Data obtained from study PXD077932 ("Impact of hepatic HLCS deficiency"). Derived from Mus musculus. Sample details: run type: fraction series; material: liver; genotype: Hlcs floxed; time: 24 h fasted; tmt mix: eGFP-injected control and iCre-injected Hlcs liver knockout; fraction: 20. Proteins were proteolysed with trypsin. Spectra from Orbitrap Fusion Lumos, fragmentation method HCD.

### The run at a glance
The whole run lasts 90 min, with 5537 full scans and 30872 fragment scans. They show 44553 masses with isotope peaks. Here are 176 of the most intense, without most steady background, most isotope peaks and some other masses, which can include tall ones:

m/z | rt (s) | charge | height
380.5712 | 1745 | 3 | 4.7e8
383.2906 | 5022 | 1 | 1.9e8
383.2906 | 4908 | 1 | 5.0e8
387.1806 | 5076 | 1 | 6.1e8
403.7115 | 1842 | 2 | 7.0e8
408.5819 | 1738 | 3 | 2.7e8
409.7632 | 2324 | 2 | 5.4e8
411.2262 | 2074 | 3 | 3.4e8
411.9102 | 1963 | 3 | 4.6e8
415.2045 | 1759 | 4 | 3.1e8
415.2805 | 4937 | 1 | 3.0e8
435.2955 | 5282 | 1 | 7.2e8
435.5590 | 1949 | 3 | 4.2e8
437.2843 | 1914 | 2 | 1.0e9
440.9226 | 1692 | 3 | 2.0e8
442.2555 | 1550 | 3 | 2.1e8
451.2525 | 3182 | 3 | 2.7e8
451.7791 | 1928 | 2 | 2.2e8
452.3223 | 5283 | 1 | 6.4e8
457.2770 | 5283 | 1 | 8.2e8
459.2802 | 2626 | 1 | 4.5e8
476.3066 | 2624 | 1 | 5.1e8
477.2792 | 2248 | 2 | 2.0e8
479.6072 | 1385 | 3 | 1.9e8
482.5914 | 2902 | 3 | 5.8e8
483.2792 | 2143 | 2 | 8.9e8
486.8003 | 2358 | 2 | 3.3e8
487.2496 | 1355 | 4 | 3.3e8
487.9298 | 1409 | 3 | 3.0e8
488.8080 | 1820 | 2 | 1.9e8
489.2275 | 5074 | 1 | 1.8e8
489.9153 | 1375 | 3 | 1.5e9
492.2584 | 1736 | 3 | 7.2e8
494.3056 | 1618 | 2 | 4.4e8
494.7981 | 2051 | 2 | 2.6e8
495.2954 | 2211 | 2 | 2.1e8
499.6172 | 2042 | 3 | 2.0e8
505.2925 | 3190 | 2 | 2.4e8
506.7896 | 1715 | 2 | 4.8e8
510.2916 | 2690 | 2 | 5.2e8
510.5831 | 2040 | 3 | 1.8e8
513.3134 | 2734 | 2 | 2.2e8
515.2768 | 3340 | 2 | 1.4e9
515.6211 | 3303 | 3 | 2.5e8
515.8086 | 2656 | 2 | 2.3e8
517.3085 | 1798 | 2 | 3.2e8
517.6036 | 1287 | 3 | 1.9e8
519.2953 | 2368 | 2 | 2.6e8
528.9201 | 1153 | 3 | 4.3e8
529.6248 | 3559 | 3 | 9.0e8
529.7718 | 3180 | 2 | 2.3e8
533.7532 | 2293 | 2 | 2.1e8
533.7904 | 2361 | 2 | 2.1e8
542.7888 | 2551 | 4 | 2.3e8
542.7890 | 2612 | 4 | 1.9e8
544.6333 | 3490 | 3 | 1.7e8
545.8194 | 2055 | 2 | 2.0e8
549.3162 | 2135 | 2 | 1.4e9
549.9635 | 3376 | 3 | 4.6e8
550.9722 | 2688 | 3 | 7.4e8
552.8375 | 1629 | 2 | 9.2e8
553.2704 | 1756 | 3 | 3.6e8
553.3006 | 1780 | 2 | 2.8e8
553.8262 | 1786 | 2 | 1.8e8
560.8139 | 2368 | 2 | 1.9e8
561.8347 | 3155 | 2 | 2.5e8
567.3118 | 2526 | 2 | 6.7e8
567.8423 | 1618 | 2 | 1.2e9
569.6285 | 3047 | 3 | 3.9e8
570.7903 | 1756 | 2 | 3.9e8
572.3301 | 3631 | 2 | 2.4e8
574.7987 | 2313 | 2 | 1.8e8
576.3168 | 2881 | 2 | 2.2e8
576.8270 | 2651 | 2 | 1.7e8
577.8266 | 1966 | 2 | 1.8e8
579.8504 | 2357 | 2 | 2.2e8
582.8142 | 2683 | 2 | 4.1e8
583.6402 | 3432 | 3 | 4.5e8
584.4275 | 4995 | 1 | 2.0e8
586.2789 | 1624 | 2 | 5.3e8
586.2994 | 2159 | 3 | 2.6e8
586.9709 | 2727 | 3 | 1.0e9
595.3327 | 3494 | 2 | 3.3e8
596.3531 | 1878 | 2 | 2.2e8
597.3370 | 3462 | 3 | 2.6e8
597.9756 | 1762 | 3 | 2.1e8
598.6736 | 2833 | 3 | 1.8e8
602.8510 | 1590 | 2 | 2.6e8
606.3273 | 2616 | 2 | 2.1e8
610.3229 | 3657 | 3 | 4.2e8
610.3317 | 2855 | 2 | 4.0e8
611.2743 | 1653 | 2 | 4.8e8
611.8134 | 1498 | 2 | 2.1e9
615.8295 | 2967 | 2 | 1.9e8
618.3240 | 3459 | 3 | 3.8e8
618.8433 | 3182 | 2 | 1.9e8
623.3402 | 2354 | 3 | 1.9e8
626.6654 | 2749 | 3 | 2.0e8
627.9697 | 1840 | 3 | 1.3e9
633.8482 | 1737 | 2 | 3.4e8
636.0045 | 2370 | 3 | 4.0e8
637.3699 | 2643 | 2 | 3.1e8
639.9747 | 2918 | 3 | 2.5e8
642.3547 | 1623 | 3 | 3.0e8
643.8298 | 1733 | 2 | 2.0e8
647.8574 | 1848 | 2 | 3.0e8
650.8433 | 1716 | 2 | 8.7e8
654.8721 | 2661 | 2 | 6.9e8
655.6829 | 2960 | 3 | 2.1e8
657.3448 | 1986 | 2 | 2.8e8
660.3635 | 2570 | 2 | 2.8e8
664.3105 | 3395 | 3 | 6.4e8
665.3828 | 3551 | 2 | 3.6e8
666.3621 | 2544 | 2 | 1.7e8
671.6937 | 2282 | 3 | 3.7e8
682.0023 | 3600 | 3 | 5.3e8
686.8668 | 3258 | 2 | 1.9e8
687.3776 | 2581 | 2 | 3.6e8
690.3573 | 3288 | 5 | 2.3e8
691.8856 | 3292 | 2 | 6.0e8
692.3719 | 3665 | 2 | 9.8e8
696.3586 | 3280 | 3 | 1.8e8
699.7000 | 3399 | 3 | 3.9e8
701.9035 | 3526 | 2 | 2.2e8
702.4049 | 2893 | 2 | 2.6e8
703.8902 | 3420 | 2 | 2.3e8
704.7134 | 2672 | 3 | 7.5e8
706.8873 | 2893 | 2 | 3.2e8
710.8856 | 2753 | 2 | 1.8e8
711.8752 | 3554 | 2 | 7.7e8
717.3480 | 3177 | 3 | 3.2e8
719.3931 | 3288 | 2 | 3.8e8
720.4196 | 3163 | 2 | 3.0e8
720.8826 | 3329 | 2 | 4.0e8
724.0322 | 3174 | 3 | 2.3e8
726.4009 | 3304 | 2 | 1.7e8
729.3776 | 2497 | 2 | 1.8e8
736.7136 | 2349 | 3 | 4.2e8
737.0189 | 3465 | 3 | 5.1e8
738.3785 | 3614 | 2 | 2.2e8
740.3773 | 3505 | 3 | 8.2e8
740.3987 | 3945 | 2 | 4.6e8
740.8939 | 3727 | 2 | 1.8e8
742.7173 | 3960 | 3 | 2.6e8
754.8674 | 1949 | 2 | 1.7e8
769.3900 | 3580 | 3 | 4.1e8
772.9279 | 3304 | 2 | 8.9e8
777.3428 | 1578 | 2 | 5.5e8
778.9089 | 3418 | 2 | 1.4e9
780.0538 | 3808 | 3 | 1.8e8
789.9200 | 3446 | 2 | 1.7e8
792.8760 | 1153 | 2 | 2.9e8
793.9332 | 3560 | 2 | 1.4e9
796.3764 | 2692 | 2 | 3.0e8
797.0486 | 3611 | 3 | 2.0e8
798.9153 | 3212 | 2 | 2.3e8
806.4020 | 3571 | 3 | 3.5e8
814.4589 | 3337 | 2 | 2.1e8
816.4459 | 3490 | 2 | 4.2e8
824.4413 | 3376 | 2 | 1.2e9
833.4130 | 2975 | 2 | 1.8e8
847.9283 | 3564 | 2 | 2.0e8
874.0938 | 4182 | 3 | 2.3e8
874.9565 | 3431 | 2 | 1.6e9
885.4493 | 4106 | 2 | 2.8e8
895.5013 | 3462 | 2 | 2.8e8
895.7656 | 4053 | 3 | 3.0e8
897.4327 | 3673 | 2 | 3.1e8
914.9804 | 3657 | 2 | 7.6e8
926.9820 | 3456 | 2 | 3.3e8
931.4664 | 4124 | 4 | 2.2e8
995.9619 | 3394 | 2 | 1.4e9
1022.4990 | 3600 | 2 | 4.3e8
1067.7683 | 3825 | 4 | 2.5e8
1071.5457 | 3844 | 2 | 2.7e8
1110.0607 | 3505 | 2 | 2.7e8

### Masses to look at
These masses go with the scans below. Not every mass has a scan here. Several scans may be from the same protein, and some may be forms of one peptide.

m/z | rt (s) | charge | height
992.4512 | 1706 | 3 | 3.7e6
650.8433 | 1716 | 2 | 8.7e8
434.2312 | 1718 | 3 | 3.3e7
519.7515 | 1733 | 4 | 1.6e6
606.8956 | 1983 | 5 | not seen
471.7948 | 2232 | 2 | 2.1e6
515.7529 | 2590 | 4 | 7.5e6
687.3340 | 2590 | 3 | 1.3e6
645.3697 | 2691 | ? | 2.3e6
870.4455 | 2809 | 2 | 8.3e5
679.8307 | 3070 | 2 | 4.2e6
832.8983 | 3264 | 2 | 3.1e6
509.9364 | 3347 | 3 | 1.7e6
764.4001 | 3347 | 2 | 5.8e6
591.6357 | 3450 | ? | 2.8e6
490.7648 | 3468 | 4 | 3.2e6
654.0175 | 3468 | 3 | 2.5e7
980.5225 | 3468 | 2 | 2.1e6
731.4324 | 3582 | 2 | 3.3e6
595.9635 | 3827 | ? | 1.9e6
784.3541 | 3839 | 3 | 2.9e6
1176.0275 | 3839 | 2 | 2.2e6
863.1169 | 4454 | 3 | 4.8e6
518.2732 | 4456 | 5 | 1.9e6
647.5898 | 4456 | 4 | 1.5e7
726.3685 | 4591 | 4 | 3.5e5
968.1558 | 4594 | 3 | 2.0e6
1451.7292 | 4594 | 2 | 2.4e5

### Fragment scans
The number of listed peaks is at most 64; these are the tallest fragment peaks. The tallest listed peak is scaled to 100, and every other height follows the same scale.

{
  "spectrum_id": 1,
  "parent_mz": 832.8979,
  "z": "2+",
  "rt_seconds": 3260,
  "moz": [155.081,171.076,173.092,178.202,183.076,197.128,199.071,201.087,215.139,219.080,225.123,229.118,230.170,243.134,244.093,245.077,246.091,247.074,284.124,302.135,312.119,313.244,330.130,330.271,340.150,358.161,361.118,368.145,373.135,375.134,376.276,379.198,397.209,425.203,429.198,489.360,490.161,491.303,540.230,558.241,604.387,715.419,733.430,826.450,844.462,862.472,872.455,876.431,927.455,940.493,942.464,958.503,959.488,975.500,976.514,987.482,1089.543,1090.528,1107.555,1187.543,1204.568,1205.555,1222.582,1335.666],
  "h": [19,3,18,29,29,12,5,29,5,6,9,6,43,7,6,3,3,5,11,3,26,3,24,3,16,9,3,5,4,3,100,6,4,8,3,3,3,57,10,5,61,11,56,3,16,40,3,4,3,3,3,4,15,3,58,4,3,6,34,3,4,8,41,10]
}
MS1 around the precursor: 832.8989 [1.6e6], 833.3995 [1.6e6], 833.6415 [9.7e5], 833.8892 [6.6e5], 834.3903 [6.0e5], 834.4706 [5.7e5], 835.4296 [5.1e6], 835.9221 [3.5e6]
Marked peaks:
mz,ion
376.276,y_1 +K[TMT6plex]
491.303,y_2 +D
604.387,y_3 +L
733.430,y_4 +E
862.472,y_5 +E
976.514,y_6 +N
1107.555,y_7 +M
1222.582,y_8 +D
1335.666,y_9 +L
201.087,b_2 +EA
330.130,b_3 +E
558.241,b_5 +LD
715.419,y_4-H2O
844.462,y_5-H2O
958.503,y_6-H2O
959.488,y_6-NH3
1089.543,y_7-H2O
1090.528,y_7-NH3
1204.568,y_8-H2O
1205.555,y_8-NH3
183.076,b_2-H2O
312.119,b_3-H2O
425.203,b_4-H2O
540.230,b_5-H2O
173.092,a_2
302.135,a_3
215.139,internal EL-CO
219.080,internal DM-CO
225.123,internal EL-H2O
229.118,internal LD
243.134,internal EL
244.093,internal NE
246.091,internal MN
247.074,internal DM
340.150,internal ELD-H2O
358.161,internal ELD
361.118,internal DMN
373.135,internal NEE
375.134,internal MNE
429.198,internal AELD
490.161,internal DMNE
230.170,tag ion
Best candidate: EAELDMNEELDK[TMT6plex], probability 99%

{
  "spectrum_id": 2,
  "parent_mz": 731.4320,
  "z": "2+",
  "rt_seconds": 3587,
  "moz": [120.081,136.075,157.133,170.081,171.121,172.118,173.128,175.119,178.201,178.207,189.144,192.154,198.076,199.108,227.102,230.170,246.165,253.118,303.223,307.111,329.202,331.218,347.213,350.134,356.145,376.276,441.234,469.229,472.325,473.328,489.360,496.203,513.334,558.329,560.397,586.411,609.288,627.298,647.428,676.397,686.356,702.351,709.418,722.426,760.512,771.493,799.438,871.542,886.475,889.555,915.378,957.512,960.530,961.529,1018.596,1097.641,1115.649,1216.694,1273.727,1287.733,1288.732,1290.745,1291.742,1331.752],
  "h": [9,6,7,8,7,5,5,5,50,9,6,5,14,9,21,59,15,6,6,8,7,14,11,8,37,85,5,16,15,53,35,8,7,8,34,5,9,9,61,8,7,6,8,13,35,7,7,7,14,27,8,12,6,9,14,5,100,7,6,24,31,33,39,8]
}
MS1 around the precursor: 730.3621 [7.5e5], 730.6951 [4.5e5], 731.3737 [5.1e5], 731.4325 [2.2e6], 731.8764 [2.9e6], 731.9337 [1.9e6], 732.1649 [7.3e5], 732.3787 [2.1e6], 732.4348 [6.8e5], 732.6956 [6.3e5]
Marked peaks: none
Best candidate: no peptide assigned

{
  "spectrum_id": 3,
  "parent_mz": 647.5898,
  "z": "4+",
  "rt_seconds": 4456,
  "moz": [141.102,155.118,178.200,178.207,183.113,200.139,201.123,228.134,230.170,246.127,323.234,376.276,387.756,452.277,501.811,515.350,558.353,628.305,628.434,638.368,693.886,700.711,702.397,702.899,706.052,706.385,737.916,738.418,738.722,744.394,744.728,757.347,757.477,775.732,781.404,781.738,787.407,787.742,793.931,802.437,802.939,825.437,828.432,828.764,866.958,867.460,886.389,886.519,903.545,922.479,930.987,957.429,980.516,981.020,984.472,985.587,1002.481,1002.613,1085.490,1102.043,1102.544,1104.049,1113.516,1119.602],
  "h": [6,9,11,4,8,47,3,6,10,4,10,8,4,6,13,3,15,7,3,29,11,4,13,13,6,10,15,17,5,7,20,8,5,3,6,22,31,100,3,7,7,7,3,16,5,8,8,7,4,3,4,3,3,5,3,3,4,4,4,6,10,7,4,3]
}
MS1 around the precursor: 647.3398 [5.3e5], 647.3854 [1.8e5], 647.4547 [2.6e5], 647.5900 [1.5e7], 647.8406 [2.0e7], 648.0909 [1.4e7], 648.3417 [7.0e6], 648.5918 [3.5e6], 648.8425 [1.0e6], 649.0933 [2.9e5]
Marked peaks:
mz,ion
376.276,y_1 +K[TMT6plex]
323.234,y_3++ +LR
387.756,y_4++ +E
903.545,y_5 +E
452.277,y_5++
1002.613,y_6 +V
501.811,y_6++
558.353,y_7++ +L
638.368,y_8++ +C[Carbamidomethyl]
702.397,y_9++ +Q
737.916,y_10++ +A
802.437,y_11++ +E
866.958,y_12++ +E
930.987,y_13++ +Q
980.516,y_14++ +V
706.052,y_15+++ +R
744.394,y_16+++ +D
787.407,y_17+++ +E
228.134,b_2 +NI
628.305,b_5 +EDR
984.472,b_8 +VQE
1113.516,b_9 +E
515.350,y_2-NH3
628.434,y_3-NH3
757.477,y_4-NH3
886.519,y_5-NH3
985.587,y_6-NH3
693.886,y_9-NH3++
793.931,y_11-NH3++
922.479,y_13-NH3++
200.139,a_2
230.170,tag ion
702.899,y_9++ isotope
706.385,y_15+++ isotope
738.418,y_10++ isotope
802.939,y_11++ isotope
867.460,y_12++ isotope
981.020,y_14++ isotope
Best candidate: NIEDRVQEEAQC[Carbamidomethyl]LVEELRK[TMT6plex], probability 99%

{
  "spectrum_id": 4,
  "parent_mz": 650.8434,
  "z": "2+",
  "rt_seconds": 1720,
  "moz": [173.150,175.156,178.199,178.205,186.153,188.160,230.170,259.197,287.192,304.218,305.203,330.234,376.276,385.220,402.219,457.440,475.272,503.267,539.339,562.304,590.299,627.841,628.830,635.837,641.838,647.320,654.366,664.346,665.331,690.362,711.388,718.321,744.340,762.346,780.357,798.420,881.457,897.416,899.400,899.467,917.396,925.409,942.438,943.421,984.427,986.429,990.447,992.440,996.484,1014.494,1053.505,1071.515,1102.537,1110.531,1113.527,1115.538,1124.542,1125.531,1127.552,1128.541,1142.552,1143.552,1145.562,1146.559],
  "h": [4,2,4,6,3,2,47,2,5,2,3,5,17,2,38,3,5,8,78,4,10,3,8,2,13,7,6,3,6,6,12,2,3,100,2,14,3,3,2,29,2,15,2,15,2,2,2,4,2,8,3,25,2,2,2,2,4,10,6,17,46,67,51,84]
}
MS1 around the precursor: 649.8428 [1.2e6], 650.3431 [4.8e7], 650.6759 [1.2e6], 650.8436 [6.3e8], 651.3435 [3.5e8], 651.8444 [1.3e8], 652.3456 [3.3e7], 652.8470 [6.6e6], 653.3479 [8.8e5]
Marked peaks:
mz,ion
376.276,y_1 +K[TMT6plex]
539.339,y_2 +Y
654.366,y_3 +D
711.388,y_4 +G
798.420,y_5 +S
899.467,y_6 +T
1014.494,y_7 +D
287.192,b_1 +[TMT6plex]-G
402.219,b_2 +D
503.267,b_3 +T
590.299,b_4 +S
647.320,b_5 +G
762.346,b_6 +D
925.409,b_7 +Y
881.457,y_6-H2O
996.484,y_7-H2O
744.340,b_6-H2O
259.197,a_1
475.272,a_3
562.304,a_4
897.416,a_7
641.838,parent-H2O++
230.170,tag ion
Best candidate: [TMT6plex]-GDTSGDYK[TMT6plex], probability 99%

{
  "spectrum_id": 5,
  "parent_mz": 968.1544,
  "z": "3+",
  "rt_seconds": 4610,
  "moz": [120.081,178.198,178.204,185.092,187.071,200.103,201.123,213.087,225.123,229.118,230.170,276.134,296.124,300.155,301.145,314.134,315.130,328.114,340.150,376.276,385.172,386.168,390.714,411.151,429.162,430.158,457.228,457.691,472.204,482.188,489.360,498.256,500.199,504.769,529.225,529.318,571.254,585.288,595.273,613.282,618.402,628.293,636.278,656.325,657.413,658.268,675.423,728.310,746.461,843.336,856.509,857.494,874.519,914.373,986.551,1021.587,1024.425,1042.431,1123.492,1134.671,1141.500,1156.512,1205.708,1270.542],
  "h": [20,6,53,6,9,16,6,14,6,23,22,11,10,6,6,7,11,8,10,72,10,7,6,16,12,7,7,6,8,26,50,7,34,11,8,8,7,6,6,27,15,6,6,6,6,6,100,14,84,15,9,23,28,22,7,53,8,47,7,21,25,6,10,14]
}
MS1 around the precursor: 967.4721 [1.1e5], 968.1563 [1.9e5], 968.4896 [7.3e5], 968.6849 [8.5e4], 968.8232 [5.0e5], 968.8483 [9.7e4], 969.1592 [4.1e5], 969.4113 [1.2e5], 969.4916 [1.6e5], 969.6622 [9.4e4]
Marked peaks:
mz,ion
376.276,y_1 +K[TMT6plex]
489.360,y_2 +L
618.402,y_3 +E
675.423,y_4 +G
746.461,y_5 +A
874.519,y_6 +Q
1021.587,y_7 +F
1134.671,y_8 +L
1205.708,y_9 +A
213.087,b_2 +DP
328.114,b_3 +D
429.162,b_4 +T
500.199,b_5 +A
613.282,b_6 +I
728.310,b_7 +D
843.336,b_8 +D
914.373,b_9 +A
1042.431,b_10 +Q
1141.500,b_11 +V
1270.542,b_12 +E
657.413,y_4-H2O
856.509,y_6-H2O
857.494,y_6-NH3
411.151,b_4-H2O
482.188,b_5-H2O
595.273,b_6-H2O
1024.425,b_10-H2O
1123.492,b_11-H2O
185.092,a_2
472.204,a_5
585.288,a_6
187.071,internal DA
200.103,internal AQ
201.123,internal ID-CO
229.118,internal ID
276.134,internal FQ
296.124,internal PDT-H2O
300.155,internal AID
314.134,internal PDT
315.130,internal DAQ
385.172,internal PDTA
386.168,internal DAQA
430.158,internal DDAQ
457.228,internal VELD
498.256,internal PDTAI
120.081,F immonium
230.170,tag ion
Best candidate: DPDTAIDDAQVELDAQALFQAGELK[TMT6plex], probability 99%

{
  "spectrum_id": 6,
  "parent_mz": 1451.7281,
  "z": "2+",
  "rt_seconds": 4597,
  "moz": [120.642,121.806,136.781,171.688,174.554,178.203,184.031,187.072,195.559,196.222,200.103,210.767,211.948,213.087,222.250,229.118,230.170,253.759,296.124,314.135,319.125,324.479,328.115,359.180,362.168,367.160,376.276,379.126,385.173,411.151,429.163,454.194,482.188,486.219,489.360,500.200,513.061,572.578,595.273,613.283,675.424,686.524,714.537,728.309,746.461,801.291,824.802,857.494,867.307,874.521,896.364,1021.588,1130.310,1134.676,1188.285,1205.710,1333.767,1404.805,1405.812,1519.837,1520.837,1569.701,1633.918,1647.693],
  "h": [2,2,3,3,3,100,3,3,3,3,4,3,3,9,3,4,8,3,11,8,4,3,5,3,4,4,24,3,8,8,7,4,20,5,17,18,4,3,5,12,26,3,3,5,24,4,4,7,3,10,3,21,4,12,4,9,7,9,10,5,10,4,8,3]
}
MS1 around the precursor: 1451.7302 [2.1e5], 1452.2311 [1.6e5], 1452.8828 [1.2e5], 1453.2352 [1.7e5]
Same neutral mass as scan 5, at another charge and at about the same time. The peaks in common include that scan's y_1, y_2, y_4, y_5, y_6, y_7, y_8 and y_9.
Marked peaks:
mz,ion
376.276,y_1 +K[TMT6plex]
489.360,y_2 +L
675.424,y_4 +GE
746.461,y_5 +A
874.521,y_6 +Q
1021.588,y_7 +F
1134.676,y_8 +L
1205.710,y_9 +A
1333.767,y_10 +Q
1404.805,y_11 +A
1519.837,y_12 +D
213.087,b_2 +DP
328.115,b_3 +D
429.163,b_4 +T
500.200,b_5 +A
613.283,b_6 +I
728.309,b_7 +D
1569.701,b_15
857.494,y_6-NH3
411.151,b_4-H2O
482.188,b_5-H2O
595.273,b_6-H2O
896.364,b_9-H2O
187.072,internal DA
200.103,internal AQ
229.118,internal ID
296.124,internal PDT-H2O
314.135,internal PDT
385.173,internal PDTA
230.170,tag ion
1405.812,y_11 isotope
Best candidate: DPDTAIDDAQVELDAQALFQAGELK[TMT6plex], probability 99%

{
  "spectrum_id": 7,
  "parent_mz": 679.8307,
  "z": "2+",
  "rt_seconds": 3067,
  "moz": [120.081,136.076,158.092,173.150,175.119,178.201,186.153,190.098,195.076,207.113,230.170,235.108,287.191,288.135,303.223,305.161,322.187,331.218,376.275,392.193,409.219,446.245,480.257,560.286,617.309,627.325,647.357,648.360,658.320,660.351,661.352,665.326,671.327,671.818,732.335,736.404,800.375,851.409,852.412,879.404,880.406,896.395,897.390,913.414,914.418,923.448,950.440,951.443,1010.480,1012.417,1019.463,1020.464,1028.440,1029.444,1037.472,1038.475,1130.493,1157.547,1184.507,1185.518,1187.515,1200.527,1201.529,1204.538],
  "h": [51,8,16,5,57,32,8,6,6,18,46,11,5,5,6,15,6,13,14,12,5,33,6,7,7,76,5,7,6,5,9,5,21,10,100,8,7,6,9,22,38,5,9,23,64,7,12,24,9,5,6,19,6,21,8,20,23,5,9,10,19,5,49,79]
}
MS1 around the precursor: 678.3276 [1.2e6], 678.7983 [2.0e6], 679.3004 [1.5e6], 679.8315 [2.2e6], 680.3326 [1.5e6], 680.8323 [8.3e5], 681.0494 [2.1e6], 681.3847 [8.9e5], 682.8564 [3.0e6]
Marked peaks:
mz,ion
175.119,y_1 +R
322.187,y_2 +F
409.219,y_3 +S
480.257,y_4 +A
627.325,y_5 +F
913.414,y_8 +NGD
1028.440,y_9 +D
331.218,b_1 +[TMT6plex]-T
446.245,b_2 +D
560.286,b_3 +N
617.309,b_4 +G
732.335,b_5 +D
879.404,b_6 +F
950.440,b_7 +A
1037.472,b_8 +S
158.092,y_1-NH3
305.161,y_2-NH3
392.193,y_3-NH3
896.395,y_8-NH3
1019.463,b_8-H2O
303.223,a_1
851.409,a_6
207.113,internal SF-CO
235.108,internal SF
120.081,F immonium
230.170,tag ion
Best candidate: [TMT6plex]-TDNGDFASFR, probability 99%

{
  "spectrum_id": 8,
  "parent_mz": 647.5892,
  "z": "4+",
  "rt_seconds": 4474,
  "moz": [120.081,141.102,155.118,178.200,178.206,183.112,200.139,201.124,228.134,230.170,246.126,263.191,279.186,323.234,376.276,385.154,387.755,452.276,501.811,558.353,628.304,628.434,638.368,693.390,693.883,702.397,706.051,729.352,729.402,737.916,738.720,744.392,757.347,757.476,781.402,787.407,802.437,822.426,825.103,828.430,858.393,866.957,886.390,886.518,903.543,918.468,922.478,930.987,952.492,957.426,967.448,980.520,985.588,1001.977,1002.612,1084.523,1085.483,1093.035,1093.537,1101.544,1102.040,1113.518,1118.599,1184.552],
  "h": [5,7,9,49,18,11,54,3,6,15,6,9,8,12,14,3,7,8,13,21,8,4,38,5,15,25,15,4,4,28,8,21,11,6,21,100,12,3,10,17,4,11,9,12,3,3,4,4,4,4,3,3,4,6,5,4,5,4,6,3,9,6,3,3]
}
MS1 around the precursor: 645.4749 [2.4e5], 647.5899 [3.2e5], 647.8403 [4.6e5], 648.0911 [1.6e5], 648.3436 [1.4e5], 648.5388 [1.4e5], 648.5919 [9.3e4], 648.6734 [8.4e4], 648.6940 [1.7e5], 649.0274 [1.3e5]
Same precursor as scan 3 and at about the same time. Shared peaks include scan 3's y_10++, y_11++, y_12++, y_13++, y_14++, y_15+++, y_16+++ and y_17+++.
Marked peaks:
mz,ion
376.276,y_1 +K[TMT6plex]
323.234,y_3++ +LR
387.755,y_4++ +E
903.543,y_5 +E
452.276,y_5++
1002.612,y_6 +V
501.811,y_6++
558.353,y_7++ +L
638.368,y_8++ +C[Carbamidomethyl]
702.397,y_9++ +Q
737.916,y_10++ +A
802.437,y_11++ +E
866.957,y_12++ +E
930.987,y_13++ +Q
980.520,y_14++ +V
706.051,y_15+++ +R
744.392,y_16+++ +D
787.407,y_17+++ +E
825.103,y_18+++ +I
228.134,b_2 +NI
628.304,b_5 +EDR
1113.518,b_9
1184.552,b_10 +A
628.434,y_3-NH3
757.476,y_4-NH3
886.518,y_5-NH3
985.588,y_6-NH3
693.390,y_9-H2O++
693.883,y_9-NH3++
729.402,y_10-NH3++
922.478,y_13-NH3++
967.448,b_8-NH3
200.139,a_2
230.170,tag ion
Best candidate: NIEDRVQEEAQC[Carbamidomethyl]LVEELRK[TMT6plex], probability 99%

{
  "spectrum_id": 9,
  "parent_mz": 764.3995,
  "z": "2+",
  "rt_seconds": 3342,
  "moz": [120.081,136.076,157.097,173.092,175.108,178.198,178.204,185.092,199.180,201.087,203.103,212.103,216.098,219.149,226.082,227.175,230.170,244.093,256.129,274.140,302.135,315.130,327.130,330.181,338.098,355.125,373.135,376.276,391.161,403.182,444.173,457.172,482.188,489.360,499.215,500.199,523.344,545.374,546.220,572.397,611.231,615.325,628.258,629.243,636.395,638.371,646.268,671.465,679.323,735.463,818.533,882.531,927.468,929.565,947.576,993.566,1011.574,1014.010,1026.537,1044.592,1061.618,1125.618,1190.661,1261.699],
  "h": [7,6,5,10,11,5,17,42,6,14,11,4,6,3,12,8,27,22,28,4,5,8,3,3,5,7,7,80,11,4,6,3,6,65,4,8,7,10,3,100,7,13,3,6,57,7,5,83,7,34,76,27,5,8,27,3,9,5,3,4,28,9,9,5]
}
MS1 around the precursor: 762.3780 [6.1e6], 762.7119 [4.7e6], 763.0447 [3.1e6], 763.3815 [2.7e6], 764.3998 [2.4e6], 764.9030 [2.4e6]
Marked peaks:
mz,ion
376.276,y_1 +K[TMT6plex]
489.360,y_2 +L
636.395,y_3 +M[Oxidation]
735.463,y_4 +V
882.531,y_5 +F
1011.574,y_6 +E
1125.618,y_7 +N
203.103,b_2 +TT
274.140,b_3 +A
403.182,b_4 +E
646.268,b_6 +NE
572.397,y_3-CH4SO
671.465,y_4-CH4SO
818.533,y_5-CH4SO
947.576,y_6-CH4SO
993.566,y_6-H2O
1061.618,y_7-CH4SO
1190.661,y_8-CH4SO
1261.699,y_9-CH4SO
185.092,b_2-H2O
256.129,b_3-H2O
499.215,b_5-H2O
500.199,b_5-NH3
628.258,b_6-H2O
629.243,b_6-NH3
175.108,a_2
173.092,internal TA
201.087,internal AE
216.098,internal EN-CO
226.082,internal EN-H2O
244.093,internal EN
302.135,internal TAE
315.130,internal AEN
355.125,internal ENE-H2O
373.135,internal ENE
391.161,internal NEF
444.173,internal AENE
120.081,F immonium
230.170,tag ion
Best candidate: TTAENEFVM[Oxidation]LK[TMT6plex], probability 99%

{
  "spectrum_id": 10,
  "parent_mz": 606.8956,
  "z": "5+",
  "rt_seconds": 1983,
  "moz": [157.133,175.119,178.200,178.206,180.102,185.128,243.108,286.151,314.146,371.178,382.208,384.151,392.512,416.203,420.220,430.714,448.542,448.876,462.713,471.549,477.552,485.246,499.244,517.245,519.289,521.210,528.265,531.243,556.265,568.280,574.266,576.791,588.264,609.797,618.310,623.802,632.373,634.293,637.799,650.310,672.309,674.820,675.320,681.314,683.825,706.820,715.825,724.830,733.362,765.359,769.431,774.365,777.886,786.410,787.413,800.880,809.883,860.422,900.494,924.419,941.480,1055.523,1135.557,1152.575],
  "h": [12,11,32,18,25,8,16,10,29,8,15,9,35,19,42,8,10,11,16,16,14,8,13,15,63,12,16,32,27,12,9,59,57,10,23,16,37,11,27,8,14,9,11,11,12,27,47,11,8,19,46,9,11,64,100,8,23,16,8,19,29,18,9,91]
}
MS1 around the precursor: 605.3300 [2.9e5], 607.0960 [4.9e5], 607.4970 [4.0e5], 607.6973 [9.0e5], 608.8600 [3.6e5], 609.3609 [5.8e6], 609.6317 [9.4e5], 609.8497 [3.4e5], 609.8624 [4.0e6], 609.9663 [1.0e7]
Marked peaks:
mz,ion
175.119,y_1 +R
420.220,y_4 +SAS
519.289,y_5 +V
632.373,y_6 +I
769.431,y_7 +H
941.480,y_9 +GD
1055.523,y_10 +N
528.265,y_10++
1152.575,y_11 +P
576.791,y_11++
650.310,y_12++ +M[Oxidation]
924.419,b_6
462.713,b_6++
531.243,b_7++ +H
588.264,b_8++ +N
392.512,b_8+++
637.799,b_9++ +V
681.314,b_10++ +S
724.830,b_11++ +S
774.365,b_12++ +V
809.883,b_13++ +A
1135.557,y_11-NH3
568.280,y_11-NH3++
618.310,y_12-CH4SO++
733.362,y_14-H2O++
860.422,b_6-CH4SO
672.309,b_10-H2O++
715.825,b_11-H2O++
765.359,b_12-H2O++
800.880,b_13-H2O++
157.133,internal AI-CO
185.128,internal AI
384.151,internal PNGD
521.210,internal PNGDH
634.293,internal PNGDHI
Best candidate: [TMT6plex]-TM[Oxidation]HGHDHNVSSVAIM[Oxidation]PNGDHIVSASR, probability 99%

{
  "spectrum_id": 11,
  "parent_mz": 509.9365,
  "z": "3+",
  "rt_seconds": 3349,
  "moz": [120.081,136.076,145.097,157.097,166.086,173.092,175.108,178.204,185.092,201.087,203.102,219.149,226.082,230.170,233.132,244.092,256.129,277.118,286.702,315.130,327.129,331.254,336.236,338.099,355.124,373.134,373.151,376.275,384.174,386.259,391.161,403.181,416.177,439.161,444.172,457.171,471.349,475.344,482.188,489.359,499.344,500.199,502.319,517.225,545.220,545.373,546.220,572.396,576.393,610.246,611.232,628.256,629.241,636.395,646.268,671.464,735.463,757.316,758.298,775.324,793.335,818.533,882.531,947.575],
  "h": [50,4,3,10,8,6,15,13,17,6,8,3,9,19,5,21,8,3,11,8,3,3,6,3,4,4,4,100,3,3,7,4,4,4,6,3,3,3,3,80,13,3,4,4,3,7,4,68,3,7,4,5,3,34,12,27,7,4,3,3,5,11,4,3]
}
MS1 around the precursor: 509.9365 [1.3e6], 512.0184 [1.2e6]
Same neutral mass as scan 9, in a different charge state and at about the same time. The peaks in common include that scan's b_2, b_4, b_6, y_1, y_2, y_3, y_4 and y_5.
Marked peaks:
mz,ion
376.275,y_1 +K[TMT6plex]
489.359,y_2 +L
636.395,y_3 +M[Oxidation]
735.463,y_4 +V
882.531,y_5 +F
203.102,b_2 +TT
403.181,b_4 +AE
517.225,b_5 +N
646.268,b_6 +E
793.335,b_7 +F
471.349,y_2-H2O
572.396,y_3-CH4SO
671.464,y_4-CH4SO
818.533,y_5-CH4SO
947.575,y_6-CH4SO
185.092,b_2-H2O
256.129,b_3-H2O
500.199,b_5-NH3
628.256,b_6-H2O
629.241,b_6-NH3
775.324,b_7-H2O
175.108,a_2
145.097,internal TA-CO
173.092,internal TA
201.087,internal AE
226.082,internal EN-H2O
244.092,internal EN
277.118,internal EF
315.130,internal AEN
355.124,internal ENE-H2O
373.134,internal ENE
373.151,internal NEF-H2O
391.161,internal NEF
416.177,internal TAEN
444.172,internal AENE
120.081,F immonium
230.170,tag ion
Best candidate: TTAENEFVM[Oxidation]LK[TMT6plex], probability 99%

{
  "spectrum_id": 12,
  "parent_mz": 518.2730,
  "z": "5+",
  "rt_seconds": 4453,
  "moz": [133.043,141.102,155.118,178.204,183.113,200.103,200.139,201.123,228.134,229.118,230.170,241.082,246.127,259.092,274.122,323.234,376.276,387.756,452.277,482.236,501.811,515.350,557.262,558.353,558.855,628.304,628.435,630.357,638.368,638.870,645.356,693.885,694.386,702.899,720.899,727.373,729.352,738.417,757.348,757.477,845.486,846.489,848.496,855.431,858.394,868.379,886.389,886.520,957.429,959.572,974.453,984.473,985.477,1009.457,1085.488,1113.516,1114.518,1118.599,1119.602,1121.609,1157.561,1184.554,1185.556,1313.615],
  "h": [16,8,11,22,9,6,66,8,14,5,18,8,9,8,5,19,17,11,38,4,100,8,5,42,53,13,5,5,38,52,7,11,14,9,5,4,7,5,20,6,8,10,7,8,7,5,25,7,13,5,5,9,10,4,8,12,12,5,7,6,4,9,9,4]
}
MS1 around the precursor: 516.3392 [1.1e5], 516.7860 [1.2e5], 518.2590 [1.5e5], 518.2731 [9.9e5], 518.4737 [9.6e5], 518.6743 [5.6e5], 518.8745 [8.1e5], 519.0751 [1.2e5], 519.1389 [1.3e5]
Same neutral mass as scan 8, in a different charge state and at about the same time. Recurring here: that scan's b_10, y_1, y_3++, y_4++, y_5++, y_6++, y_7++ and y_8++.
Marked peaks:
mz,ion
376.276,y_1 +K[TMT6plex]
323.234,y_3++ +LR
387.756,y_4++ +E
452.277,y_5++ +E
501.811,y_6++ +V
558.353,y_7++ +L
638.368,y_8++ +C[Carbamidomethyl]
228.134,b_2 +NI
628.304,b_5 +EDR
727.373,b_6 +V
855.431,b_7 +Q
984.473,b_8 +E
1113.516,b_9 +E
557.262,b_9++
1184.554,b_10 +A
515.350,y_2-NH3
628.435,y_3-NH3
757.477,y_4-NH3
886.520,y_5-NH3
693.885,y_9-NH3++
200.139,a_2
200.103,internal AQ
201.123,internal VE-CO
229.118,internal VE
241.082,internal EE-H2O
246.127,internal C[Carbamidomethyl]L-CO
259.092,internal EE
274.122,internal C[Carbamidomethyl]L
133.043,C(cam) immonium
230.170,tag ion
558.855,y_7++ isotope
638.870,y_8++ isotope
694.386,y_9-NH3++ isotope
985.477,b_8 isotope
1114.518,b_9 isotope
1185.556,b_10 isotope
Best candidate: NIEDRVQEEAQC[Carbamidomethyl]LVEELRK[TMT6plex], probability 99%

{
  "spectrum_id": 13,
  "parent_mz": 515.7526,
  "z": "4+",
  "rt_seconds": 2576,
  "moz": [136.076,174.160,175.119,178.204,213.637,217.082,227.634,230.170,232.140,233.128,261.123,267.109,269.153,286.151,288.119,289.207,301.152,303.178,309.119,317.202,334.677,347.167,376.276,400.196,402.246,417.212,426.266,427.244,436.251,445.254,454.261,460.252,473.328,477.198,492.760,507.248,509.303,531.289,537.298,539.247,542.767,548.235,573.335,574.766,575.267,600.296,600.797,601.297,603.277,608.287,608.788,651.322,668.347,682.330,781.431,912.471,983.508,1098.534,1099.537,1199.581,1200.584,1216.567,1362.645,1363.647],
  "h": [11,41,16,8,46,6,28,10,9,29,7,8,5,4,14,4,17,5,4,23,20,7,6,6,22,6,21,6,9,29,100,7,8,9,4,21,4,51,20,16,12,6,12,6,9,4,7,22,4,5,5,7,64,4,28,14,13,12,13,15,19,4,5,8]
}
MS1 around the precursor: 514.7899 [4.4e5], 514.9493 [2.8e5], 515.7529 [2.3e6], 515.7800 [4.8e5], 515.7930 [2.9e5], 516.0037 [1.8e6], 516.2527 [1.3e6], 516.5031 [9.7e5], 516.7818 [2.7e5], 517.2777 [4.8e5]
Marked peaks:
mz,ion
175.119,y_1 +R
303.178,y_2 +Q
402.246,y_3 +V
531.289,y_4 +E
668.347,y_5 +H
334.677,y_5++
781.431,y_6 +I
912.471,y_7 +M
983.508,y_8 +A
1098.534,y_9 +D
1199.581,y_10 +T
600.296,y_10++
1362.645,y_11 +Y
317.202,b_1 +[TMT6plex]-S
454.261,b_2 +H
227.634,b_2++
601.297,b_3 +M[Oxidation]
301.152,b_3++
539.247,b_7++
574.766,b_8++ +A
286.151,y_2-NH3
651.322,y_5-NH3
436.251,b_2-H2O
537.298,b_3-CH4SO
289.207,a_1
426.266,a_2
217.082,internal TD
233.128,internal PY-CO
261.123,internal PY
267.109,internal HE
288.119,internal TDA
477.198,internal PYTD
548.235,internal PYTDA
136.076,Y immonium
230.170,tag ion
575.267,b_8++ isotope
1099.537,y_9 isotope
1200.584,y_10 isotope
1363.647,y_11 isotope
Best candidate: [TMT6plex]-SHM[Oxidation]PYTDAMIHEVQR, probability 99%

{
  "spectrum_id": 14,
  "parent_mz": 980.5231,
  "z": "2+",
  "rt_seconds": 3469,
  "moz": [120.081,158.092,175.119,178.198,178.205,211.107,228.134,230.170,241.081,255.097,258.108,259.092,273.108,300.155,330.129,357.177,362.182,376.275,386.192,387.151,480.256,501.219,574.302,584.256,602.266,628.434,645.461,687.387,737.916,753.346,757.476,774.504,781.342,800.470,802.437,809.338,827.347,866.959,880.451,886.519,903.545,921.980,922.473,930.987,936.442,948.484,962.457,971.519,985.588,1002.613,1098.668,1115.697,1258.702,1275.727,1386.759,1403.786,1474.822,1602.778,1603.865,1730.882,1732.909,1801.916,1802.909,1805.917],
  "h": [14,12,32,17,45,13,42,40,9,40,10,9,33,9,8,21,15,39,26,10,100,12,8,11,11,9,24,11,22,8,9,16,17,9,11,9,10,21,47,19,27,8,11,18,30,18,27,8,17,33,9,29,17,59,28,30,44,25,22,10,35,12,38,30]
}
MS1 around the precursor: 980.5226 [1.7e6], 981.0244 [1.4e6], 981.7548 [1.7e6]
Compared with scan 8, this peptide measures about 627.30 Da lighter. Shared peaks include that scan's y_1, y_5, y_6, y_10++, y_11++, y_12++ and y_13++.
Marked peaks:
mz,ion
376.275,y_1 +K[TMT6plex]
645.461,y_3 +LR
774.504,y_4 +E
903.545,y_5 +E
1002.613,y_6 +V
1115.697,y_7 +L
1275.727,y_8 +C[Carbamidomethyl]
1403.786,y_9 +Q
1474.822,y_10 +A
737.916,y_10++
1603.865,y_11 +E
802.437,y_11++
1732.909,y_12 +E
866.959,y_12++
930.987,y_13++ +Q
228.134,b_2 +VQ
357.177,b_3 +E
628.434,y_3-NH3
757.476,y_4-NH3
886.519,y_5-NH3
985.588,y_6-NH3
1098.668,y_7-NH3
1258.702,y_8-NH3
1386.759,y_9-NH3
921.980,y_13-H2O++
922.473,y_13-NH3++
211.107,b_2-NH3
971.519,parent-H2O++
241.081,internal EE-H2O
258.108,internal QE
259.092,internal EE
330.129,internal EEA
387.151,internal QEE
230.170,tag ion
Best candidate: VQEEAQC[Carbamidomethyl]LVEELRK[TMT6plex], probability 99%

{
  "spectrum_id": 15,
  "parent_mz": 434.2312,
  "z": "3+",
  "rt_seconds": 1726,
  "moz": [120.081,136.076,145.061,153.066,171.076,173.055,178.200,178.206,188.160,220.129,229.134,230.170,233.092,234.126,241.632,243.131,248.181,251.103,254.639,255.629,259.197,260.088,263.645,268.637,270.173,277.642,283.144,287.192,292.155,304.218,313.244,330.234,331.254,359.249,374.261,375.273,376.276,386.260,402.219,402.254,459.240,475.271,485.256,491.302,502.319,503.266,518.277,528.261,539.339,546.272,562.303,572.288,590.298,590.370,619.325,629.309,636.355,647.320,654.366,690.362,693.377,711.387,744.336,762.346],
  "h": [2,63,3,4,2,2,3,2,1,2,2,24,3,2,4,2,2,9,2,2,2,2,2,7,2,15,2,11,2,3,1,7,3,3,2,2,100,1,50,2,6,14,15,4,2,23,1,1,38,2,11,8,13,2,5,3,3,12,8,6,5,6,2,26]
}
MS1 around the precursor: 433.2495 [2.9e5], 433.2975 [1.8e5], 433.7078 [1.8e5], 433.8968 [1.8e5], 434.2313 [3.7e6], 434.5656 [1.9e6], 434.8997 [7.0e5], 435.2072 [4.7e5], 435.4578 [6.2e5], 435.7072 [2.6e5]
The same neutral mass as scan 4, at another charge and at about the same time. Shared peaks include scan 4's b_3, b_4, b_5, b_6, y_1, y_2, y_3 and y_4.
Marked peaks:
mz,ion
376.276,y_1 +K[TMT6plex]
539.339,y_2 +Y
270.173,y_2++
654.366,y_3 +D
711.387,y_4 +G
287.192,b_1 +[TMT6plex]-G
402.219,b_2 +D
503.266,b_3 +T
590.298,b_4 +S
647.320,b_5 +G
762.346,b_6 +D
359.249,y_1-NH3
636.355,y_3-H2O
693.377,y_4-H2O
485.256,b_3-H2O
572.288,b_4-H2O
629.309,b_5-H2O
744.336,b_6-H2O
259.197,a_1
475.271,a_3
562.303,a_4
619.325,a_5
145.061,internal SG
173.055,internal GD
260.088,internal SGD
136.076,Y immonium
230.170,tag ion
Best candidate: [TMT6plex]-GDTSGDYK[TMT6plex], probability 99%

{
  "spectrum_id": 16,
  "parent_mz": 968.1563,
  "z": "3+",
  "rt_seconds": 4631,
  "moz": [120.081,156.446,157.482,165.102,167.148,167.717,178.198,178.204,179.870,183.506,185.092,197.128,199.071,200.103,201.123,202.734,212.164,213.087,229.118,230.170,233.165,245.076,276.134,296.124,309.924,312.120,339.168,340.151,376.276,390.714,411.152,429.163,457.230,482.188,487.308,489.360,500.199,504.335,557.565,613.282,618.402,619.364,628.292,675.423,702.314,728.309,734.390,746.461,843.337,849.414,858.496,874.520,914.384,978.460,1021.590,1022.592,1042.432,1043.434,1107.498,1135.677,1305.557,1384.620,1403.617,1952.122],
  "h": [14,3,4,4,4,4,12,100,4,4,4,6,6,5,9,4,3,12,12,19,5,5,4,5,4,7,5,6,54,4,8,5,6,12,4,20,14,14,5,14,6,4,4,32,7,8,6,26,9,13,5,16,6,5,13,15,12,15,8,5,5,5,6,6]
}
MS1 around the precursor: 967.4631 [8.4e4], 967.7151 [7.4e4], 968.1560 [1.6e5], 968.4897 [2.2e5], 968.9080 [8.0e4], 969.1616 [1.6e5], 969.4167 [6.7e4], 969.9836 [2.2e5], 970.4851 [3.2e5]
The same neutral mass as scan 6, in a different charge state. Recurring here: scan 6's b_6, b_7, y_1, y_2, y_4, y_5, y_6 and y_7.
Marked peaks:
mz,ion
376.276,y_1 +K[TMT6plex]
489.360,y_2 +L
618.402,y_3 +E
675.423,y_4 +G
746.461,y_5 +A
874.520,y_6 +Q
1021.590,y_7 +F
213.087,b_2 +DP
429.163,b_4 +DT
500.199,b_5 +A
613.282,b_6 +I
728.309,b_7 +D
843.337,b_8 +D
1042.432,b_10 +AQ
411.152,b_4-H2O
482.188,b_5-H2O
185.092,a_2
200.103,internal AQ
201.123,internal ID-CO
229.118,internal ID
276.134,internal FQ
457.230,internal VELD
120.081,F immonium
230.170,tag ion
1022.592,y_7 isotope
Best candidate: DPDTAIDDAQVELDAQALFQAGELK[TMT6plex], probability 99%

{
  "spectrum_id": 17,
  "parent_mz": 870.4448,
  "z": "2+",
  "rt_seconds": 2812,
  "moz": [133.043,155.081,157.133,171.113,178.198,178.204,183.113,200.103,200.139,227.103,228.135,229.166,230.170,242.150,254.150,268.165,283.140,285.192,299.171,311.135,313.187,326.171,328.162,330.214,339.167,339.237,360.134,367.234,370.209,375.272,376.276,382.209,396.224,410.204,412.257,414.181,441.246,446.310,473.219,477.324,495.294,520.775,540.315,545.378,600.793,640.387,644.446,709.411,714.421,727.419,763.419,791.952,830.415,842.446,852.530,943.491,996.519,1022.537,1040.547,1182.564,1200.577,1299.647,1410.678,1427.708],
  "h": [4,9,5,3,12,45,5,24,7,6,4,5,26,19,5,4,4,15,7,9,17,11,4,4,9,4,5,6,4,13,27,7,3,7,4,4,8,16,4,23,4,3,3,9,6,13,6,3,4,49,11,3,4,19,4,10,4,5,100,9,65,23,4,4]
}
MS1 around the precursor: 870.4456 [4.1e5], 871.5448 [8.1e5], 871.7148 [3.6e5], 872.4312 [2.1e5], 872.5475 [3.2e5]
Marked peaks:
mz,ion
376.276,y_1 +K[TMT6plex]
477.324,y_2 +T
640.387,y_3 +Y
727.419,y_4 +S
842.446,y_5 +D
943.491,y_6 +T
1040.547,y_7 +P
520.775,y_7++
1200.577,y_8 +C[Carbamidomethyl]
600.793,y_8++
1299.647,y_9 +V
1427.708,y_10 +Q
200.103,b_3 +AGA
313.187,b_4 +L
441.246,b_5 +Q
540.315,b_6 +V
709.411,y_4-H2O
1022.537,y_7-H2O
1182.564,y_8-H2O
1410.678,y_10-NH3
285.192,a_4
200.139,internal QV-CO
228.135,internal QV
242.150,internal LQ
370.209,internal GALQ
412.257,internal ALQV
133.043,C(cam) immonium
230.170,tag ion
Best candidate: AGALQVC[Carbamidomethyl]PTDSYTK[TMT6plex], probability 99%

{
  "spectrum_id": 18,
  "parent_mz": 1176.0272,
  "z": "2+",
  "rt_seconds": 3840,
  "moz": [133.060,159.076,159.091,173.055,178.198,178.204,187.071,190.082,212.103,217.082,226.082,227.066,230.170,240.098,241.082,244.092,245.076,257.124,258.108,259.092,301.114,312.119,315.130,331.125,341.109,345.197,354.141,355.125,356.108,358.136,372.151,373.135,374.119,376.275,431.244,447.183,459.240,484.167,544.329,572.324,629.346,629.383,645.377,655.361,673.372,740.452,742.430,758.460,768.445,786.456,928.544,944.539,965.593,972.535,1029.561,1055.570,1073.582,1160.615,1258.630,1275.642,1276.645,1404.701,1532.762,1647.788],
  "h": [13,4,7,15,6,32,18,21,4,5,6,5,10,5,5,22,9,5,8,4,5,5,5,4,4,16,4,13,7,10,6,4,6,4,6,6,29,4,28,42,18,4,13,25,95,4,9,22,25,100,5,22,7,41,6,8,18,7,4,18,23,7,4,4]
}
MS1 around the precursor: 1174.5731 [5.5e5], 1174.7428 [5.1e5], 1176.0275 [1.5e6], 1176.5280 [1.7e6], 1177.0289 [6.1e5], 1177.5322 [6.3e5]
Marked peaks:
mz,ion
133.060,y_1 +N
190.082,y_2 +G
447.183,y_5 +AGE
345.197,b_1 +[TMT6plex]-D
459.240,b_2 +N
572.324,b_3 +L
673.372,b_4 +T
786.456,b_5 +L
972.535,b_6 +W
1073.582,b_7 +T
1160.615,b_8 +S
1275.642,b_9 +D
173.055,y_2-NH3
301.114,y_3-H2O
358.136,y_4-H2O
655.361,b_4-H2O
768.445,b_5-H2O
1055.570,b_7-H2O
431.244,a_2
544.329,a_3
645.377,a_4
758.460,a_5
944.539,a_6
159.076,internal GE-CO
187.071,internal GE
217.082,internal DE-CO
227.066,internal DE-H2O
240.098,internal EAG-H2O
241.082,internal EE-H2O
244.092,internal DQ
245.076,internal DE
257.124,internal QQ
258.108,internal EAG
259.092,internal EE
315.130,internal AGEG
331.125,internal SDQ
355.125,internal QDE-H2O
356.108,internal DEE-H2O
372.151,internal DQQ
373.135,internal QDE
374.119,internal DEE
159.091,W immonium
230.170,tag ion
1276.645,b_9 isotope
Best candidate: [TMT6plex]-DNLTLWTSDQQDEEAGEGN, probability 99%

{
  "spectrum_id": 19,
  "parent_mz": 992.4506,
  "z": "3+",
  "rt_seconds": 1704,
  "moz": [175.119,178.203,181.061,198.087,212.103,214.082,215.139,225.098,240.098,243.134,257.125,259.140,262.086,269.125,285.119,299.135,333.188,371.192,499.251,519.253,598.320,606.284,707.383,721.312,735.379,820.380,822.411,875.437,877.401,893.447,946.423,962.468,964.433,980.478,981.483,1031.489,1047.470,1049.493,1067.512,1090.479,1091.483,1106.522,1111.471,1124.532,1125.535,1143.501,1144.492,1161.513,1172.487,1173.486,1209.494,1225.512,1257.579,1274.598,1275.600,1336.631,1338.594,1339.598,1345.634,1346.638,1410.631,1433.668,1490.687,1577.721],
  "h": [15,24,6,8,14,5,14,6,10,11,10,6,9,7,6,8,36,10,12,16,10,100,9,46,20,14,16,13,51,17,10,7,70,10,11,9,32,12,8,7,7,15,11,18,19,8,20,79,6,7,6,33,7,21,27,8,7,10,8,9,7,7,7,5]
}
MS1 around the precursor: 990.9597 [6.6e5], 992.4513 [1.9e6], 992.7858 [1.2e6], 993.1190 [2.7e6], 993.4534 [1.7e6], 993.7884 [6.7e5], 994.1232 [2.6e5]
Marked peaks:
mz,ion
175.119,y_1 +R
333.188,y_3 +GT
519.253,y_5 +GE
606.284,y_6 +S
721.312,y_7 +D
820.380,y_8 +V
877.401,y_9 +G
964.433,y_10 +S
1111.471,y_11 +M[Oxidation]
1225.512,y_12 +N
1338.594,y_13 +I
243.134,b_2 +LE
371.192,b_3 +Q
499.251,b_4 +Q
598.320,b_5 +V
735.379,b_6 +H
822.411,b_7 +S
893.447,b_8 +A
980.478,b_9 +S
1067.512,b_10 +S
1124.532,b_11 +G
259.140,y_2-NH3
946.423,y_10-H2O
1047.470,y_11-CH4SO
1161.513,y_12-CH4SO
1274.598,y_13-CH4SO
1345.634,y_14-CH4SO
875.437,b_8-H2O
962.468,b_9-H2O
1049.493,b_10-H2O
1106.522,b_11-H2O
215.139,a_2
707.383,a_6
212.103,internal PN
225.098,internal HS
257.125,internal QQ
262.086,internal NM[Oxidation]
269.125,internal GPN
299.135,internal PNS
981.483,b_9 isotope
1125.535,b_11 isotope
1275.600,y_13-CH4SO isotope
1339.598,y_13 isotope
1346.638,y_14-CH4SO isotope
Best candidate: LEQQVHSASSGPNSGSAINM[Oxidation]SGVDSGEGTR, probability 99%

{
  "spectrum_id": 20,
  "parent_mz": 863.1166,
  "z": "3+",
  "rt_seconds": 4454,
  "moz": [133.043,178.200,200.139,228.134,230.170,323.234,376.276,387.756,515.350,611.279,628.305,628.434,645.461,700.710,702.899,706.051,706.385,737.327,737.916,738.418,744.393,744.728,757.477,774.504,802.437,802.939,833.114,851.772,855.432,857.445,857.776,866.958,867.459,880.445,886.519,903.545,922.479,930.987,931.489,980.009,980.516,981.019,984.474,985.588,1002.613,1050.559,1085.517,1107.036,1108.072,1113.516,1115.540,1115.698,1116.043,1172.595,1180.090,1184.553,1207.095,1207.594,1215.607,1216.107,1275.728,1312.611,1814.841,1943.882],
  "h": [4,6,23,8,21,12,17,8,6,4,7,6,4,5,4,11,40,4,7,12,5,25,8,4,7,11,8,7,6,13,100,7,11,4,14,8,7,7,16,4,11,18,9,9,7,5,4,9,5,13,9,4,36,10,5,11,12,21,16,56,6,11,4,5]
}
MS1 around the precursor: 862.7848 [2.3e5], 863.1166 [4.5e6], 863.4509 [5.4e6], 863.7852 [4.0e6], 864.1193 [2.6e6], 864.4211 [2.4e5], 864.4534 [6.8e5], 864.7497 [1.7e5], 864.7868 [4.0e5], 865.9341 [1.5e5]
Same neutral mass as scan 8, at another charge and at about the same time. The peaks in common include scan 8's y_5, y_6, y_10++, y_11++, y_12++, y_13++, y_14++ and y_16+++.
Marked peaks:
mz,ion
376.276,y_1 +K[TMT6plex]
645.461,y_3 +LR
323.234,y_3++
774.504,y_4 +E
387.756,y_4++
903.545,y_5 +E
1002.613,y_6 +V
1115.698,y_7 +L
1275.728,y_8 +C[Carbamidomethyl]
737.916,y_10++ +AQ
802.437,y_11++ +E
866.958,y_12++ +E
930.987,y_13++ +Q
980.516,y_14++ +V
744.393,y_16+++ +DR
228.134,b_2 +NI
628.305,b_5 +EDR
855.432,b_7 +VQ
984.474,b_8 +E
1113.516,b_9 +E
1184.553,b_10 +A
1312.611,b_11 +Q
515.350,y_2-NH3
628.434,y_3-NH3
757.477,y_4-NH3
886.519,y_5-NH3
985.588,y_6-NH3
922.479,y_13-NH3++
611.279,b_5-NH3
200.139,a_2
1085.517,a_9
857.445,parent-NH3+++
133.043,C(cam) immonium
230.170,tag ion
738.418,y_10++ isotope
802.939,y_11++ isotope
867.459,y_12++ isotope
981.019,y_14++ isotope
Best candidate: NIEDRVQEEAQC[Carbamidomethyl]LVEELRK[TMT6plex], probability 99%

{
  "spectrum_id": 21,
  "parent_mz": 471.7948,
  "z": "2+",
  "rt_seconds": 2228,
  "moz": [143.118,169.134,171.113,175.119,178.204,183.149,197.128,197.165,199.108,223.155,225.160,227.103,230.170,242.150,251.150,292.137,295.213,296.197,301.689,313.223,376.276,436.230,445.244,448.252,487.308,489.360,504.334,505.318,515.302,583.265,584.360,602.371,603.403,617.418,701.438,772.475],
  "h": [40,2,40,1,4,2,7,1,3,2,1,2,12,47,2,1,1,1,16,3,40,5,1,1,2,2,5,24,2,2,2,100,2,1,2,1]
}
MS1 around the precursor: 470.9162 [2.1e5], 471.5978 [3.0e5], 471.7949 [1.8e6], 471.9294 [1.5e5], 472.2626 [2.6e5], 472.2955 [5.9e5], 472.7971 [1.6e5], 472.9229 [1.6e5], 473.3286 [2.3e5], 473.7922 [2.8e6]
Marked peaks:
mz,ion
376.276,y_1 +K[TMT6plex]
505.318,y_2 +E
602.371,y_3 +P
701.438,y_4 +V
772.475,y_5 +A
171.113,b_2 +GI
242.150,b_3 +A
487.308,y_2-H2O
584.360,y_3-H2O
143.118,a_2
169.134,internal VP-CO
197.128,internal VP
199.108,internal PE-CO
227.103,internal PE
230.170,tag ion
Best candidate: GIAVPEK[TMT6plex], probability 99%

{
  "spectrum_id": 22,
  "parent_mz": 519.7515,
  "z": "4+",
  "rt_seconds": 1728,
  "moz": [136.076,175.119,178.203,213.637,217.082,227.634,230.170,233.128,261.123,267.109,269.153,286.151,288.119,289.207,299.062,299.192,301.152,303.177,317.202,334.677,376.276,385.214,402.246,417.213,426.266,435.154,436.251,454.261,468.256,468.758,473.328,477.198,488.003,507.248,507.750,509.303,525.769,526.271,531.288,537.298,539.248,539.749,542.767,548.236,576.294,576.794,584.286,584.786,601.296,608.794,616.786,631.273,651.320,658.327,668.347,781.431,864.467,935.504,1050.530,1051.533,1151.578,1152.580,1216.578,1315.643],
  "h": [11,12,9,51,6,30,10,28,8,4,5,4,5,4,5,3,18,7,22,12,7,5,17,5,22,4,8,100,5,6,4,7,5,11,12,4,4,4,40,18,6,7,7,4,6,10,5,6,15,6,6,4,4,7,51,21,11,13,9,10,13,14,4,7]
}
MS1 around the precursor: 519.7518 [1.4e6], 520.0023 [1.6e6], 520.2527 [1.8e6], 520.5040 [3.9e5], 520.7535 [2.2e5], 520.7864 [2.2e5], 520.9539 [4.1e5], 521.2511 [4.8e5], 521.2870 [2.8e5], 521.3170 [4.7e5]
Relative to scan 13, this peptide measures about 16.00 Da heavier. The peaks in common include scan 13's b_7++, y_1, y_2, y_3, y_4, y_5, y_5++ and y_6.
Marked peaks:
mz,ion
175.119,y_1 +R
303.177,y_2 +Q
402.246,y_3 +V
531.288,y_4 +E
668.347,y_5 +H
334.677,y_5++
781.431,y_6 +I
317.202,b_1 +[TMT6plex]-S
454.261,b_2 +H
227.634,b_2++
601.296,b_3 +M[Oxidation]
301.152,b_3++
539.248,b_7++
286.151,y_2-NH3
651.320,y_5-NH3
864.467,y_7-CH4SO
935.504,y_8-CH4SO
1050.530,y_9-CH4SO
1151.578,y_10-CH4SO
436.251,b_2-H2O
537.298,b_3-CH4SO
289.207,a_1
426.266,a_2
217.082,internal TD
233.128,internal PY-CO
261.123,internal PY
267.109,internal HE
288.119,internal TDA
435.154,internal TDAM[Oxidation]
477.198,internal PYTD
548.236,internal PYTDA
136.076,Y immonium
230.170,tag ion
539.749,b_7++ isotope
1051.533,y_9-CH4SO isotope
1152.580,y_10-CH4SO isotope
Best candidate: [TMT6plex]-SHM[Oxidation]PYTDAM[Oxidation]IHEVQR, probability 99%

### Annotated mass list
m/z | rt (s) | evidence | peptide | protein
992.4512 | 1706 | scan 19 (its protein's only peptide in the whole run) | LEQQVHSASSGPNSGSAINM[Oxidation]SGVDSGEGTR | Golga5 (rests on one peptide)
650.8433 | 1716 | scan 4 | [TMT6plex]-GDTSGDYK[TMT6plex] | Anxa5
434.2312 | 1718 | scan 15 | [TMT6plex]-GDTSGDYK[TMT6plex] | Anxa5
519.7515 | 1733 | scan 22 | [TMT6plex]-SHM[Oxidation]PYTDAM[Oxidation]IHEVQR | Cyp2c29 (or a close relative)
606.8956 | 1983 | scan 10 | [TMT6plex]-TM[Oxidation]HGHDHNVSSVAIM[Oxidation]PNGDHIVSASR | Pafah1b1
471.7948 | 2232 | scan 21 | GIAVPEK[TMT6plex] | Sars1
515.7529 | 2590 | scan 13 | [TMT6plex]-SHM[Oxidation]PYTDAMIHEVQR | Cyp2c29 (or a close relative)
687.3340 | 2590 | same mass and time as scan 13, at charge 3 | [TMT6plex]-SHM[Oxidation]PYTDAMIHEVQR | Cyp2c29 (or a close relative)
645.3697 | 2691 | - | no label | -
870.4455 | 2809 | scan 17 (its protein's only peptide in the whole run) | AGALQVC[Carbamidomethyl]PTDSYTK[TMT6plex] | Tln2 (rests on one peptide)
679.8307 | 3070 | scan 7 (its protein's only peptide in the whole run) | [TMT6plex]-TDNGDFASFR | Hrg (rests on one peptide)
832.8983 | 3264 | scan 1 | EAELDMNEELDK[TMT6plex] | Pafah1b1
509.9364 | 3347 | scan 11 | TTAENEFVM[Oxidation]LK[TMT6plex] | Krt5 (or a close relative), a contaminant
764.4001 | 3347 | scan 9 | TTAENEFVM[Oxidation]LK[TMT6plex] | Krt5 (or a close relative), a contaminant
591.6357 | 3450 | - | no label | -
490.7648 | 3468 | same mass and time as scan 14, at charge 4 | VQEEAQC[Carbamidomethyl]LVEELRK[TMT6plex] | Cyp2c29 (or a close relative)
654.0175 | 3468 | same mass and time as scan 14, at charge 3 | VQEEAQC[Carbamidomethyl]LVEELRK[TMT6plex] | Cyp2c29 (or a close relative)
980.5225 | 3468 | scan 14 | VQEEAQC[Carbamidomethyl]LVEELRK[TMT6plex] | Cyp2c29 (or a close relative)
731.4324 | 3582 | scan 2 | no label | -
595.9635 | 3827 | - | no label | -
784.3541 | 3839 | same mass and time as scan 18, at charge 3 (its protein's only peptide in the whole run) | [TMT6plex]-DNLTLWTSDQQDEEAGEGN | Ywhah (rests on one peptide)
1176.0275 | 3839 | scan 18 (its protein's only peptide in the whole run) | [TMT6plex]-DNLTLWTSDQQDEEAGEGN | Ywhah (rests on one peptide)
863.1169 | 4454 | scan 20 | NIEDRVQEEAQC[Carbamidomethyl]LVEELRK[TMT6plex] | Cyp2c29 (or a close relative)
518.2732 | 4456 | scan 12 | NIEDRVQEEAQC[Carbamidomethyl]LVEELRK[TMT6plex] | Cyp2c29 (or a close relative)
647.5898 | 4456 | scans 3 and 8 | NIEDRVQEEAQC[Carbamidomethyl]LVEELRK[TMT6plex] | Cyp2c29 (or a close relative)
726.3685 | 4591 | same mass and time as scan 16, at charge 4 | DPDTAIDDAQVELDAQALFQAGELK[TMT6plex] | Anxa5
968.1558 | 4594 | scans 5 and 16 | DPDTAIDDAQVELDAQALFQAGELK[TMT6plex] | Anxa5
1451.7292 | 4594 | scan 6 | DPDTAIDDAQVELDAQALFQAGELK[TMT6plex] | Anxa5

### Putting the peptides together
- Scans 1 and 10: 2 peptides of Platelet-activating factor acetylhydrolase IB subunit beta (Pafah1b1, P63005). These scans cover residues 34-45 and 187-212 of its 410 residues.
- Scans 3, 8, 12, 13, 14, 20 and 22: 3 peptides of Cytochrome P450 2C29 (Cyp2c29, Q64458). These scans cover residues 140-158 and 343-357 of its 490 residues. Each could also come from a close relative.
- Scans 4, 5, 6, 15 and 16: 2 peptides of Annexin A5 (Anxa5, P48036). These scans cover residues 160-184 and 300-307 of its 319 residues.